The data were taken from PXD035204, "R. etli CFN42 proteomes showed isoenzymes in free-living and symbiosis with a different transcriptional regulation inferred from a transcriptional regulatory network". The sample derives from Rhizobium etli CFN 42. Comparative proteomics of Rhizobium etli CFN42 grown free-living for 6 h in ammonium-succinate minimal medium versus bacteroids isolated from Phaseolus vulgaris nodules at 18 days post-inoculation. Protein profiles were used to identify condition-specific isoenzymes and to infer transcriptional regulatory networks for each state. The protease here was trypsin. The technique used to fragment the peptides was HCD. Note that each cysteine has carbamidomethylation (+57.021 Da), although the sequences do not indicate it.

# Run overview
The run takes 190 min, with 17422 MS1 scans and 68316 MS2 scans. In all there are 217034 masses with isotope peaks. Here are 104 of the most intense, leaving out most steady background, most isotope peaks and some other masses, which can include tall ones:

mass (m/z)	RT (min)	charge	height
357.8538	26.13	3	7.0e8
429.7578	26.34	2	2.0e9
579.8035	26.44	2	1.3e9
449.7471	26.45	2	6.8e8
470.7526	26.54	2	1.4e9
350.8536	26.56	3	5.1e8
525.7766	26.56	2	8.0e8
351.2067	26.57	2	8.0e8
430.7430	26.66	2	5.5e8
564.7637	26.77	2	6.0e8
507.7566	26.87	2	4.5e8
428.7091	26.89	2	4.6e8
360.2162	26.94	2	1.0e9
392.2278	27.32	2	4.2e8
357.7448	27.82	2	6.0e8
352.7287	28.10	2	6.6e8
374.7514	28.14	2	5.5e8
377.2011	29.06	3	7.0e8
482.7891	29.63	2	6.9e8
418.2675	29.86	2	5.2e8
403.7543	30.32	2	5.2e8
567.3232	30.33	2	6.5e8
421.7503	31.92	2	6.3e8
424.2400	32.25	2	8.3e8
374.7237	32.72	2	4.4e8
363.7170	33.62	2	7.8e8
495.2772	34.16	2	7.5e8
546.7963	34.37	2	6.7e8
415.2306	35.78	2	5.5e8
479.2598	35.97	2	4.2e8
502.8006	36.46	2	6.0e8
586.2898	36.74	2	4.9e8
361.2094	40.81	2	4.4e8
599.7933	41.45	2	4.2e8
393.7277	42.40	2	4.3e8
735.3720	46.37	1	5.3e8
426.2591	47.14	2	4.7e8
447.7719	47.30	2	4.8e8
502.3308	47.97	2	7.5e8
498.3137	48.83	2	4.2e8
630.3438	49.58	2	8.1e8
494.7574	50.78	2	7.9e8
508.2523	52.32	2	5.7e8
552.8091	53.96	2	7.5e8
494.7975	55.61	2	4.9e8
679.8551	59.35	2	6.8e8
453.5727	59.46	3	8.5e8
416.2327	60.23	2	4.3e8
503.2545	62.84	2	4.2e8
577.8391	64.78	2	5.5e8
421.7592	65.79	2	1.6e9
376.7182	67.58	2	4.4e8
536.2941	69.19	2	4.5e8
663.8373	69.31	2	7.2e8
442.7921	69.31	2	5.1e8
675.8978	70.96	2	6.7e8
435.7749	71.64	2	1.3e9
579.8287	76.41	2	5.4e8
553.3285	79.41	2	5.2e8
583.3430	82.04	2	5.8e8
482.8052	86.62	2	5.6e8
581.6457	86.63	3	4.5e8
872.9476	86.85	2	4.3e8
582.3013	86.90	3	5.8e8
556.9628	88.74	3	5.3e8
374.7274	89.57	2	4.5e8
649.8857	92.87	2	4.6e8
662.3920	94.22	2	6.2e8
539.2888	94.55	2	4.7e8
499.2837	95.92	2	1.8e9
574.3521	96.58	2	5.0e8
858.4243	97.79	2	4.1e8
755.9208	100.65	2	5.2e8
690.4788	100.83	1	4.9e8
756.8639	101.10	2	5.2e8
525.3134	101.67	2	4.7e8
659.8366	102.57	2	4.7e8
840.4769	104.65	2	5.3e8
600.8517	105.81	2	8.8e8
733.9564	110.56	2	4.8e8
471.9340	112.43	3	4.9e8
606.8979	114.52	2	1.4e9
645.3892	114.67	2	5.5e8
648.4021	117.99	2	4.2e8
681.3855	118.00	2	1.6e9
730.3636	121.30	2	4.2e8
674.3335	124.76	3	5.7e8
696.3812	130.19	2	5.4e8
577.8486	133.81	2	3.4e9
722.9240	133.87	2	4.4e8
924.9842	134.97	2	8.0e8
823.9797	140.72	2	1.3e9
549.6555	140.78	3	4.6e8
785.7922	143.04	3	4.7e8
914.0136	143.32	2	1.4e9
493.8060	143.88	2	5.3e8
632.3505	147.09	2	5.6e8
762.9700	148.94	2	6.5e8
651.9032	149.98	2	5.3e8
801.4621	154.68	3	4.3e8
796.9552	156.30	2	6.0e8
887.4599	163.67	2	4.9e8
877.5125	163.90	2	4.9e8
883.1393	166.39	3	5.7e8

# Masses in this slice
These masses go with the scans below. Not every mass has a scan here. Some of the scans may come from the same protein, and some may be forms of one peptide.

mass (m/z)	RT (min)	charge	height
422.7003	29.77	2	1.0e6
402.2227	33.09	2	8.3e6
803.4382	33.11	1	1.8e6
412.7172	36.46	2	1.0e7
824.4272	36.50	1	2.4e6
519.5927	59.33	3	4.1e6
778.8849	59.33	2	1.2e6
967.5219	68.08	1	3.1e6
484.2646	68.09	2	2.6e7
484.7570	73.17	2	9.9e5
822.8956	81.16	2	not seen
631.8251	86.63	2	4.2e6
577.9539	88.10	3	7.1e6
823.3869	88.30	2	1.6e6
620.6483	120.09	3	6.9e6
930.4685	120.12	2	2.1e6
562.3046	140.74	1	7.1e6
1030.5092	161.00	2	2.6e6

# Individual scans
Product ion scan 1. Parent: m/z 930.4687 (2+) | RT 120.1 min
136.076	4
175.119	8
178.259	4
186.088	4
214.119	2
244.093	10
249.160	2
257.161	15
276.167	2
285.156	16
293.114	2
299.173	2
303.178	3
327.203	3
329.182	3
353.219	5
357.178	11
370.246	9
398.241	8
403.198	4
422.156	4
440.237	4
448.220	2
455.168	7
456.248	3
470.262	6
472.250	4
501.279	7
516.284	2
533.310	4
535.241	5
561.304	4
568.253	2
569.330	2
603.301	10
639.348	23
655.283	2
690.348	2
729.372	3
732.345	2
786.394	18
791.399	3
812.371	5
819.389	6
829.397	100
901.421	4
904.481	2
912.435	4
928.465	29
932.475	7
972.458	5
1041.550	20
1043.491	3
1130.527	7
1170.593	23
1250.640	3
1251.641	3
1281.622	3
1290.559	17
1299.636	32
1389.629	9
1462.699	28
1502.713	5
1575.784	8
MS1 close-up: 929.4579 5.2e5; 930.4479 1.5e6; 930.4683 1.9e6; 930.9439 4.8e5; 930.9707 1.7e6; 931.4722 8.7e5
Peak annotations: 175.119: y1+ | 303.178: y2+ | 440.237: y3+ | 603.301: y4+ | 732.345: y5+ | 829.397: y6+ | 928.465: y7+ | 1041.550: y8+ | 1170.593: y9+ | 1299.636: y10+ | 1462.699: y11+ | 1575.784: y12+ | 186.088: b3+ | 285.156: b4+ | 398.241: b5+ | 561.304: b6+ | 690.348: b7+ | 819.389: b8+ | 932.475: b9+ | 812.371: y6-NH3+ | 1281.622: y10-H2O+ | 257.161: a4+ | 370.246: a5+ | 533.310: a6+ | 791.399: a8+ | 904.481: a9+ | 214.119: int. GGV | 293.114: int. YE | 327.203: int. GGVL | 422.156: int. YEE | 535.241: int. LYEE | 655.283: int. PEYHQ | 136.076: imm. Y
First choice: AGGVLYEELVPEYHQR, 99%
Protein: Exopolysaccharide production protein Pss 1 (pss-1, A0AAN1BHM0)

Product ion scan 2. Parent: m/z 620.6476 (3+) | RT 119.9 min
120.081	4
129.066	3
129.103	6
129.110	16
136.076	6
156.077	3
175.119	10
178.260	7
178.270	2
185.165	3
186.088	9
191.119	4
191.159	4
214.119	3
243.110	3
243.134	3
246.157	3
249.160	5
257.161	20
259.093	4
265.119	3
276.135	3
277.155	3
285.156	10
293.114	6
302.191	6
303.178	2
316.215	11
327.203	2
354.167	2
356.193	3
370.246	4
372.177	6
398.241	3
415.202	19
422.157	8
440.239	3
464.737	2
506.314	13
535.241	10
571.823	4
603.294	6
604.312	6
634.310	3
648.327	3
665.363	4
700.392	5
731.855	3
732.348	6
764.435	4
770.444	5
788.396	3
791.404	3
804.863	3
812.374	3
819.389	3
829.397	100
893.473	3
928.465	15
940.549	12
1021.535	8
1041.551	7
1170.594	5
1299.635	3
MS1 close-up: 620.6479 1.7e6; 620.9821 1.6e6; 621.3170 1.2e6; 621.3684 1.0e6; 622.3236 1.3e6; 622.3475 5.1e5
The same neutral mass as scan 1, at another charge and at about the same time. Recurring here: scan 1's y2+, y3+, y5+, y6+, y7+, y8+, y9+ and y10+.
Peak annotations: 175.119: y1+ | 303.178: y2+ | 440.239: y3+ | 732.348: y5+ | 829.397: y6+ | 415.202: y6++ | 928.465: y7+ | 464.737: y7++ | 1041.551: y8+ | 1170.594: y9+ | 1299.635: y10+ | 731.855: y11++ | 788.396: y12++ | 129.066: b2+ | 186.088: b3+ | 285.156: b4+ | 398.241: b5+ | 819.389: b8+ | 812.374: y6-NH3+ | 257.161: a4+ | 370.246: a5+ | 214.119: int. GGV | 243.134: int. EL | 249.160: int. LY-CO | 259.093: int. EE | 265.119: int. YE-CO | 277.155: int. LY | 293.114: int. YE | 327.203: int. GGVL | 354.167: int. EEL-H2O | 372.177: int. EEL | 422.157: int. YEE | 535.241: int. LYEE | 136.076: imm. Y
First choice: AGGVLYEELVPEYHQR, 99%
Protein: Exopolysaccharide production protein Pss 1 (pss-1, A0AAN1BHM0)

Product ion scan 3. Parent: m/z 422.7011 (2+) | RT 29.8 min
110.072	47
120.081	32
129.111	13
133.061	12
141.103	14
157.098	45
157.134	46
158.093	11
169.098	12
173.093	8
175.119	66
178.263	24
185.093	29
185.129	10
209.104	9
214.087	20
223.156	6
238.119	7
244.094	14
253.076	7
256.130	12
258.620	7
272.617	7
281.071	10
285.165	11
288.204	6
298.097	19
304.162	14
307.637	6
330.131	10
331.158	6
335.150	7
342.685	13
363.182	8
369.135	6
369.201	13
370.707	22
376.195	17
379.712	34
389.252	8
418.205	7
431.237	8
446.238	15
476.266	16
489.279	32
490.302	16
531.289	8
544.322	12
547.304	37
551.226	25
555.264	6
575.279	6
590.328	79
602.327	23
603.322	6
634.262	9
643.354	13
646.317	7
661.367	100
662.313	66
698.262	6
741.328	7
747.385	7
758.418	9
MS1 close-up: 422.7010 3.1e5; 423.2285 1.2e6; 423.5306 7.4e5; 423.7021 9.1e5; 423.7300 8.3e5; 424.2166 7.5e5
Peak annotations: 175.119: y1+ | 363.182: y3+ | 476.266: y4+ | 547.304: y5+ | 342.685: y6++ | 298.097: b2+ | 369.135: b3+ | 158.093: y1-NH3+ | 110.072: imm. H
First choice: CHAIGMR, 85%
Protein: Exopolysaccharide production protein Pss 1 (pss-1, A0AAN1BHM0)

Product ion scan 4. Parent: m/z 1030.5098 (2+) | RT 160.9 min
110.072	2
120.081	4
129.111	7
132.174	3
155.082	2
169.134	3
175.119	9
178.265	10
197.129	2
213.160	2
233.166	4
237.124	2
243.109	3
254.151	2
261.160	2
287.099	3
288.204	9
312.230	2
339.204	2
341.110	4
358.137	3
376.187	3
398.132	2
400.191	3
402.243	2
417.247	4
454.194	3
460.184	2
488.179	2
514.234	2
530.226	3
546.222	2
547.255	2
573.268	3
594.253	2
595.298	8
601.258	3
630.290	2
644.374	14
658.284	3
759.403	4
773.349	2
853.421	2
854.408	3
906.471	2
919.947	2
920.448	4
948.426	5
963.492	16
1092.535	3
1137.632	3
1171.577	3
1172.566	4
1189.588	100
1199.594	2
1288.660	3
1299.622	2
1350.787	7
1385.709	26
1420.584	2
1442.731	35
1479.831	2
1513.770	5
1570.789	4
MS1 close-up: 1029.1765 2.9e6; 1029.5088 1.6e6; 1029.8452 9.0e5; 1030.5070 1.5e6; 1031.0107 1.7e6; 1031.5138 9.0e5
Peak annotations: 175.119: y1+ | 288.204: y2+ | 417.247: y3+ | 644.374: y5+ | 759.403: y6+ | 906.471: y7+ | 963.492: y8+ | 1092.535: y9+ | 1189.588: y10+ | 595.298: y10++ | 1288.660: y11+ | 1385.709: y12+ | 1442.731: y13+ | 1513.770: y14+ | 1570.789: y15+ | 261.160: b2+ | 376.187: b3+ | 547.255: b5+ | 1171.577: y10-H2O+ | 1172.566: y10-NH3+ | 530.226: b5-NH3+ | 601.258: b6-NH3+ | 658.284: b7-NH3+ | 853.421: b9-H2O+ | 854.408: b9-NH3+ | 233.166: a2+ | 155.082: int. GP | 169.134: int. PV-CO | 197.129: int. PV | 243.109: int. NGA | 254.151: int. GPV | 287.099: int. DNG | 358.137: int. DNGA | 546.222: int. PEGFD | 120.081: imm. F
First choice: LFDNGAGPVPEGFDNIEIR, 99%
Protein: Methyltransferase protein (RHE_CH01105, Q2KB74)

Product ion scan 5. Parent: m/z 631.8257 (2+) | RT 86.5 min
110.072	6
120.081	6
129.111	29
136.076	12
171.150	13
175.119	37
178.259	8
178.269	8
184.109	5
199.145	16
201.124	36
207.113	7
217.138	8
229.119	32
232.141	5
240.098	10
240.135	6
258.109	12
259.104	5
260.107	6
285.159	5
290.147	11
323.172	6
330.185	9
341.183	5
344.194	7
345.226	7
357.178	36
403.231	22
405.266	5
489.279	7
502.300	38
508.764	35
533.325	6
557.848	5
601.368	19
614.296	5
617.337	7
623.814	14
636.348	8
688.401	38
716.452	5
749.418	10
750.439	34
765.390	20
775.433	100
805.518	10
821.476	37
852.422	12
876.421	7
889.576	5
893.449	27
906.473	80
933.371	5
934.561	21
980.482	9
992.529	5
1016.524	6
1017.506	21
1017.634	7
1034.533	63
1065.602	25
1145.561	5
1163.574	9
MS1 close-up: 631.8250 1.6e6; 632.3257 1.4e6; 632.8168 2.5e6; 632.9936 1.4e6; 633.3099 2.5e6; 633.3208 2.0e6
Peak annotations: 175.119: y1+ | 290.147: y2+ | 403.231: y3+ | 502.300: y4+ | 601.368: y5+ | 688.401: y6+ | 775.433: y7+ | 906.473: y8+ | 1034.533: y9+ | 1163.574: y10+ | 229.119: b2+ | 357.178: b3+ | 1016.524: y9-H2O+ | 1017.506: y9-NH3+ | 508.764: y9-H2O++ | 1145.561: y10-H2O+ | 201.124: a2+ | 171.150: int. VV-CO | 199.145: int. VV | 240.098: int. EQ-H2O | 258.109: int. EQ | 260.107: int. QM
First choice: VEQMSSVVLDR, 99%
Protein: Cytochrome c oxidase assembly protein CtaG (ctaG, Q2KBM0)

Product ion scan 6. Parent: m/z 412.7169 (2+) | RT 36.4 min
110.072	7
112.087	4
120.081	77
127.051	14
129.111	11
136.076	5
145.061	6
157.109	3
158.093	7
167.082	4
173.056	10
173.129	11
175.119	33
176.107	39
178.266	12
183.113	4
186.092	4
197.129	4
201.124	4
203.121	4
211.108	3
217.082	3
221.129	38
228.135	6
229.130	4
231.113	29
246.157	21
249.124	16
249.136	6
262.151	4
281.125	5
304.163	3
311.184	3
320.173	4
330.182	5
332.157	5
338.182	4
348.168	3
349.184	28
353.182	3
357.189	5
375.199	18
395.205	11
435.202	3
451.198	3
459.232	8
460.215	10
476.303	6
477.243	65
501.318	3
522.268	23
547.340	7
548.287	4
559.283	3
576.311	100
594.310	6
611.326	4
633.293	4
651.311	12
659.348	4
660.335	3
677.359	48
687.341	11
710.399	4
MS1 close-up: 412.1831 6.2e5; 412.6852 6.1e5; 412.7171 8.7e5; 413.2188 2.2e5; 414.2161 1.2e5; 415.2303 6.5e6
Peak annotations: 175.119: y1+ | 262.151: y2+ | 349.184: y3+ | 477.243: y4+ | 576.311: y5+ | 677.359: y6+ | 249.124: b2+ | 157.109: y1-H2O+ | 158.093: y1-NH3+ | 332.157: y3-NH3+ | 459.232: y4-H2O+ | 460.215: y4-NH3+ | 559.283: y5-NH3+ | 659.348: y6-H2O+ | 660.335: y6-NH3+ | 231.113: b2-H2O+ | 330.182: b3-H2O+ | 633.293: b6-NH3+ | 221.129: a2+ | 173.129: int. TV-CO | 183.113: int. TV-H2O | 201.124: int. TV | 228.135: int. VQ | 112.087: imm. R-NH3 | 120.081: imm. F
First choice: FTVQSSR, 99%
Protein: Methyltransferase protein (RHE_CH01105, Q2KB74)

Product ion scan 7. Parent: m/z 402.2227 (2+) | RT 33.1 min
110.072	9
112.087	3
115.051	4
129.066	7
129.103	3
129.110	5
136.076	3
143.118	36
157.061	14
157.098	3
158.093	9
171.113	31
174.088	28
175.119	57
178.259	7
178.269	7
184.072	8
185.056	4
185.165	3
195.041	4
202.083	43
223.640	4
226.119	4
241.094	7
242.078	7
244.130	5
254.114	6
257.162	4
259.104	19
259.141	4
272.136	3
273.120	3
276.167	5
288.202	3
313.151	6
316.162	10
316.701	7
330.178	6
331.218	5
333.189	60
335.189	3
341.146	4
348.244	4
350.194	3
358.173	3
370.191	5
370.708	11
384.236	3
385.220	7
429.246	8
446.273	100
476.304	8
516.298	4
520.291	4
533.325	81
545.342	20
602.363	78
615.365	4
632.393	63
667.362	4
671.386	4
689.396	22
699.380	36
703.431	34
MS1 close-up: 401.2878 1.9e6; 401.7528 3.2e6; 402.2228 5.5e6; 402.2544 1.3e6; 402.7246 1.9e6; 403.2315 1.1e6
Peak annotations: 175.119: y1+ | 276.167: y2+ | 333.189: y3+ | 446.273: y4+ | 223.640: y4++ | 545.342: y5+ | 602.363: y6+ | 689.396: y7+ | 202.083: b2+ | 259.104: b3+ | 358.173: b4+ | 158.093: y1-NH3+ | 259.141: y2-NH3+ | 316.162: y3-NH3+ | 429.246: y4-NH3+ | 671.386: y7-H2O+ | 184.072: b2-H2O+ | 185.056: b2-NH3+ | 241.094: b3-H2O+ | 242.078: b3-NH3+ | 341.146: b4-NH3+ | 174.088: a2+ | 330.178: a4+ | 129.103: int. GV-CO | 143.118: int. IG-CO | 157.098: int. GV | 171.113: int. IG | 226.119: int. SGV-H2O | 244.130: int. SGV | 112.087: imm. R-NH3
First choice: NSGVIGTR, 99%
Protein: Methyltransferase protein (RHE_CH01105, Q2KB74)

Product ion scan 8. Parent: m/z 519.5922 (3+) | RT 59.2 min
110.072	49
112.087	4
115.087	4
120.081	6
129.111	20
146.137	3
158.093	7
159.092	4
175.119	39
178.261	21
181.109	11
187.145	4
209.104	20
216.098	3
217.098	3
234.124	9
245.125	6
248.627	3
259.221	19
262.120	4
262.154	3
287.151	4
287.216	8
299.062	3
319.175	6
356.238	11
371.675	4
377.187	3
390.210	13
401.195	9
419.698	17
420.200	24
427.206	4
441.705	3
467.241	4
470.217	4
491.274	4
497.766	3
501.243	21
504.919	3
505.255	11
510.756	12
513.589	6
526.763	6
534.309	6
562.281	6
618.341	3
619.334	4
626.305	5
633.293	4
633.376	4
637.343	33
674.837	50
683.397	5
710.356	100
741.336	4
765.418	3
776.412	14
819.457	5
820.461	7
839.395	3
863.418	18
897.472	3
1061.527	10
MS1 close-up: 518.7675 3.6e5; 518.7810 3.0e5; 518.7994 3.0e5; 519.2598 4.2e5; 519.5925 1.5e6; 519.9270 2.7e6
Peak annotations: 175.119: y1+ | 505.255: y4+ | 618.341: y5+ | 776.412: y7+ | 1061.527: y10+ | 674.837: y12++ | 710.356: y13++ | 209.104: b2+ | 248.627: b4++ | 441.705: b8++ | 470.217: b9++ | 526.763: b10++ | 562.281: b11++ | 626.305: b12++ | 158.093: y1-NH3+ | 633.293: b6-NH3+ | 181.109: a2+ | 513.589: precursor-H2O+++ | 110.072: imm. H | 112.087: imm. R-NH3
First choice: HAMRPGMTGLAQMR, 99%
Protein: Exopolysaccharide production protein Pss 1 (pss-1, A0AAN1BHM0)

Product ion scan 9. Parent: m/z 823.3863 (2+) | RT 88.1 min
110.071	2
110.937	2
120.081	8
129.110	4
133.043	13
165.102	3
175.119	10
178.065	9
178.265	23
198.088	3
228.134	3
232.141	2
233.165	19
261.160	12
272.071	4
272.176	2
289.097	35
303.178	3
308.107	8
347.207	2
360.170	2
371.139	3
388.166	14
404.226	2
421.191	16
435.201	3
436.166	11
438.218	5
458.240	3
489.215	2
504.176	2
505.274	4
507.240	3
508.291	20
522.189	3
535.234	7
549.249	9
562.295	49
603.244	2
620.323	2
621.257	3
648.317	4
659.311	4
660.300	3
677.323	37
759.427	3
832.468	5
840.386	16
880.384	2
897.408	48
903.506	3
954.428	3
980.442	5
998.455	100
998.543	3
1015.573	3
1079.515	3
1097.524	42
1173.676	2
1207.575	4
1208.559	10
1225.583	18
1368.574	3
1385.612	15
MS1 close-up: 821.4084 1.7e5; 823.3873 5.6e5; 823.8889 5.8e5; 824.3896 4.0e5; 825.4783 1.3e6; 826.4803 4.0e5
Peak annotations: 175.119: y1+ | 303.178: y2+ | 404.226: y3+ | 505.274: y4+ | 562.295: y5+ | 677.323: y6+ | 840.386: y7+ | 897.408: y8+ | 998.455: y9+ | 1097.524: y10+ | 1225.583: y11+ | 1385.612: y12+ | 261.160: b2+ | 421.191: b3+ | 549.249: b4+ | 648.317: b5+ | 659.311: y6-H2O+ | 660.300: y6-NH3+ | 880.384: y8-NH3+ | 980.442: y9-H2O+ | 1079.515: y10-H2O+ | 1207.575: y11-H2O+ | 1208.559: y11-NH3+ | 233.165: a2+ | 620.323: a5+ | 228.134: int. QV | 289.097: int. CQ | 308.107: int. FC | 388.166: int. CQV | 436.166: int. FCQ | 489.215: int. CQVT | 535.234: int. FCQV | 120.081: imm. F | 133.043: imm. C(cam)
First choice: IFCQVTGYN(+0.98)GTTQR, 99%
Protein: Cytochrome c oxidase assembly protein CtaG (ctaG, Q2KBM0)

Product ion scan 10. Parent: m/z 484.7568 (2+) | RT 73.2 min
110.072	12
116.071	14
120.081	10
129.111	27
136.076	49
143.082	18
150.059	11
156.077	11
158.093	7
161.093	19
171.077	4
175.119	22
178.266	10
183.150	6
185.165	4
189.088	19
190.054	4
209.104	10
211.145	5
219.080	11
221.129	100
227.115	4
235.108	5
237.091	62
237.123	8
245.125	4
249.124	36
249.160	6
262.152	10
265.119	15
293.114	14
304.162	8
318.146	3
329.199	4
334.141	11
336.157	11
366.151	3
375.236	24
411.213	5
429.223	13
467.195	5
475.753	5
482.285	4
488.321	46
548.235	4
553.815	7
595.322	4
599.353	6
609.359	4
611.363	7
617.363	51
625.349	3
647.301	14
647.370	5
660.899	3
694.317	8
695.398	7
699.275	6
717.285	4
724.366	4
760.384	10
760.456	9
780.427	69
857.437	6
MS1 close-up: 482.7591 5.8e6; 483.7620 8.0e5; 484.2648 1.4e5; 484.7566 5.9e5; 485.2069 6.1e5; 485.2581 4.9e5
Peak annotations: 175.119: y1+ | 262.152: y2+ | 375.236: y3+ | 488.321: y4+ | 617.363: y5+ | 780.427: y6+ | 189.088: b2+ | 158.093: y1-NH3+ | 245.125: y2-NH3+ | 599.353: y5-H2O+ | 171.077: b2-H2O+ | 334.141: b3-H2O+ | 161.093: a2+ | 475.753: precursor-H2O++ | 136.076: imm. Y
First choice: STYQ(+0.98)ILSR, 99%
Protein: Probable sugar-binding periplasmic protein (RHE_CH02898, Q2K670)

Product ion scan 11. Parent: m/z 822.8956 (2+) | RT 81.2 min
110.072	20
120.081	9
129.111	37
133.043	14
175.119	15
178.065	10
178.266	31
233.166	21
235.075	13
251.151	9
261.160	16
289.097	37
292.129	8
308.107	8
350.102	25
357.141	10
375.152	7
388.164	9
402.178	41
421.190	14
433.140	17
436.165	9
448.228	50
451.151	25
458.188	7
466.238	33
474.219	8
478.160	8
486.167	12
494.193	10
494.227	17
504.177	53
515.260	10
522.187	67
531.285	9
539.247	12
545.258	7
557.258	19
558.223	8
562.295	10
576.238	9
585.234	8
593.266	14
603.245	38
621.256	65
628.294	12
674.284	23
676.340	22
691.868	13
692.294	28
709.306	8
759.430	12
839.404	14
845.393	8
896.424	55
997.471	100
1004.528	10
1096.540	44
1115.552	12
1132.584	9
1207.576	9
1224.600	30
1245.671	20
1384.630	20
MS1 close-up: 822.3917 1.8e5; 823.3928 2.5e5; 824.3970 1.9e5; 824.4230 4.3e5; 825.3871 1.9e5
Relative to scan 9, the neutral mass is about 0.98 Da lighter. The peaks in common include scan 9's b2+, b3+, y1+ and y5+. Moved by the same mass: scan 9's y6+ to 676.340, y7+ to 839.404, y8+ to 896.424, y9+ to 997.471, y10+ to 1096.540.
Peak annotations: 175.119: y1+ | 562.295: y5+ | 676.340: y6+ | 839.404: y7+ | 896.424: y8+ | 997.471: y9+ | 1096.540: y10+ | 1224.600: y11+ | 1384.630: y12+ | 261.160: b2+ | 421.190: b3+ | 1207.576: y11-NH3+ | 233.166: a2+ | 388.164: int. CQV | 436.165: int. FCQ | 120.081: imm. F | 133.043: imm. C(cam)
First choice: IFCQVTGYNGTTQR, 99%
Protein: Cytochrome c oxidase assembly protein CtaG (ctaG, Q2KBM0)

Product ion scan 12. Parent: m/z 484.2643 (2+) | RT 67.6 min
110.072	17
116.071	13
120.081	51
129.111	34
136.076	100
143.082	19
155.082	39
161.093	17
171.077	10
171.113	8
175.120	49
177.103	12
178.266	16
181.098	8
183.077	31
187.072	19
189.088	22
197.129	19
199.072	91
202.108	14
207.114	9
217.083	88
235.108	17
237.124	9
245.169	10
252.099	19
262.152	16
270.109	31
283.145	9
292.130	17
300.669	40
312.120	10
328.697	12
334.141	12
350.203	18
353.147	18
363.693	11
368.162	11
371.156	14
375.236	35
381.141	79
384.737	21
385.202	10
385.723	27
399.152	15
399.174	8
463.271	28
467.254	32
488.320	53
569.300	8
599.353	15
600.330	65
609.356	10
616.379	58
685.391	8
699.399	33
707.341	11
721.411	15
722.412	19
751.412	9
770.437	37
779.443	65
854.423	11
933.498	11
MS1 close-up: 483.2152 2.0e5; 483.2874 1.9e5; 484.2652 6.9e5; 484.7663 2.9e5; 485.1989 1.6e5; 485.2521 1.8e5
Compared with scan 10, this peptide measures about 0.99 Da lighter. The peaks in common include that scan's b2+, y1+, y2+, y3+ and y4+. Shifted by that mass: that scan's y5+ to 616.379, y6+ to 779.443.
Peak annotations: 175.120: y1+ | 262.152: y2+ | 375.236: y3+ | 488.320: y4+ | 616.379: y5+ | 779.443: y6+ | 189.088: b2+ | 599.353: y5-NH3+ | 171.077: b2-H2O+ | 334.141: b3-H2O+ | 161.093: a2+ | 136.076: imm. Y
First choice: STYQILSR, 99%
Protein: Probable sugar-binding periplasmic protein (RHE_CH02898, Q2K670)

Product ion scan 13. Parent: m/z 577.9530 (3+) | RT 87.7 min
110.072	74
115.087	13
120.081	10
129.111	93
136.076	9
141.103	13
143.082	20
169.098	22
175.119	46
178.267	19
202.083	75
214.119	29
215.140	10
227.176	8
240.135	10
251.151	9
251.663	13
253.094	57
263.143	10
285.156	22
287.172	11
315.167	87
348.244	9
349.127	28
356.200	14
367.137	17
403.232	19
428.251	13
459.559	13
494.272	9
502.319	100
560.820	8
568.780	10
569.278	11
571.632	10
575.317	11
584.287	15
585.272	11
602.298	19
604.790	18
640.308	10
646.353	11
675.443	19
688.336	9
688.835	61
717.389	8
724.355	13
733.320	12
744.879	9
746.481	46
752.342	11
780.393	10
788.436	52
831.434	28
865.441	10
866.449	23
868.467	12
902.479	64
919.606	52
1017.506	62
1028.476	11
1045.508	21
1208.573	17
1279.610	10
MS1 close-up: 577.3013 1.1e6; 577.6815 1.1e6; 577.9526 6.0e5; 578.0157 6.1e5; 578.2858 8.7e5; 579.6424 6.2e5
Peak annotations: 175.119: y1+ | 494.272: y4+ | 1045.508: y9+ | 1208.573: y10+ | 604.790: y10++ | 1279.610: y11+ | 640.308: y11++ | 688.835: y12++ | 724.355: y13++ | 143.082: b2+ | 214.119: b3+ | 285.156: b4+ | 1028.476: y9-NH3+ | 115.087: a2+ | 240.135: int. AAP | 110.072: imm. H | 120.081: imm. F | 136.076: imm. Y
First choice: AAAAAPAYGDEHLTAFR, 99%
Protein: Methyltransferase protein (RHE_CH01105, Q2KB74)

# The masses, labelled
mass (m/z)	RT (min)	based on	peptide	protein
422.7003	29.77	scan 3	CHAIGMR	pss-1
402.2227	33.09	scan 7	NSGVIGTR	Methyltransferase protein (Q2KB74)
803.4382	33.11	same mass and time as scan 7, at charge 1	NSGVIGTR	Methyltransferase protein (Q2KB74)
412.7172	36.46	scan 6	FTVQSSR	Methyltransferase protein (Q2KB74)
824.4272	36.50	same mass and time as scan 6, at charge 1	FTVQSSR	Methyltransferase protein (Q2KB74)
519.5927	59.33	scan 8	HAMRPGMTGLAQMR	pss-1
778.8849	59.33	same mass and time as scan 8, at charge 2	HAMRPGMTGLAQMR	pss-1
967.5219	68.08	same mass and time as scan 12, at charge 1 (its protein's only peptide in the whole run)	STYQILSR	Probable sugar-binding periplasmic protein (Q2K670) (rests on one peptide)
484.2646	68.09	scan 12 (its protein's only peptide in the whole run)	STYQILSR	Probable sugar-binding periplasmic protein (Q2K670) (rests on one peptide)
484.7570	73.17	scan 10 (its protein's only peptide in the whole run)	STYQ(+0.98)ILSR	Probable sugar-binding periplasmic protein (Q2K670) (rests on one peptide)
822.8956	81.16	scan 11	IFCQVTGYNGTTQR	ctaG
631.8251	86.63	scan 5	VEQMSSVVLDR	ctaG
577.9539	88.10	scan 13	AAAAAPAYGDEHLTAFR	Methyltransferase protein (Q2KB74)
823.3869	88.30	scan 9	IFCQVTGYN(+0.98)GTTQR	ctaG
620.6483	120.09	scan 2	AGGVLYEELVPEYHQR	pss-1
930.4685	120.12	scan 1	AGGVLYEELVPEYHQR	pss-1
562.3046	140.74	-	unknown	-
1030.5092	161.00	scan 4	LFDNGAGPVPEGFDNIEIR	Methyltransferase protein (Q2KB74)

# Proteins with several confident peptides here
- Scans 1, 2, 3 and 8: 3 peptides of Exopolysaccharide production protein Pss 1 (pss-1, A0AAN1BHM0). These scans cover residues 155-191 of its 240 residues.
- Scans 4, 6, 7 and 13: 4 peptides of Methyltransferase protein (RHE_CH01105, Q2KB74). These scans cover residues 43-59, 186-211 and 241-248 of its 284 residues.
- Scans 5, 9 and 11: 2 peptides of Cytochrome c oxidase assembly protein CtaG (ctaG, Q2KBM0). These scans cover residues 42-66 of its 202 residues.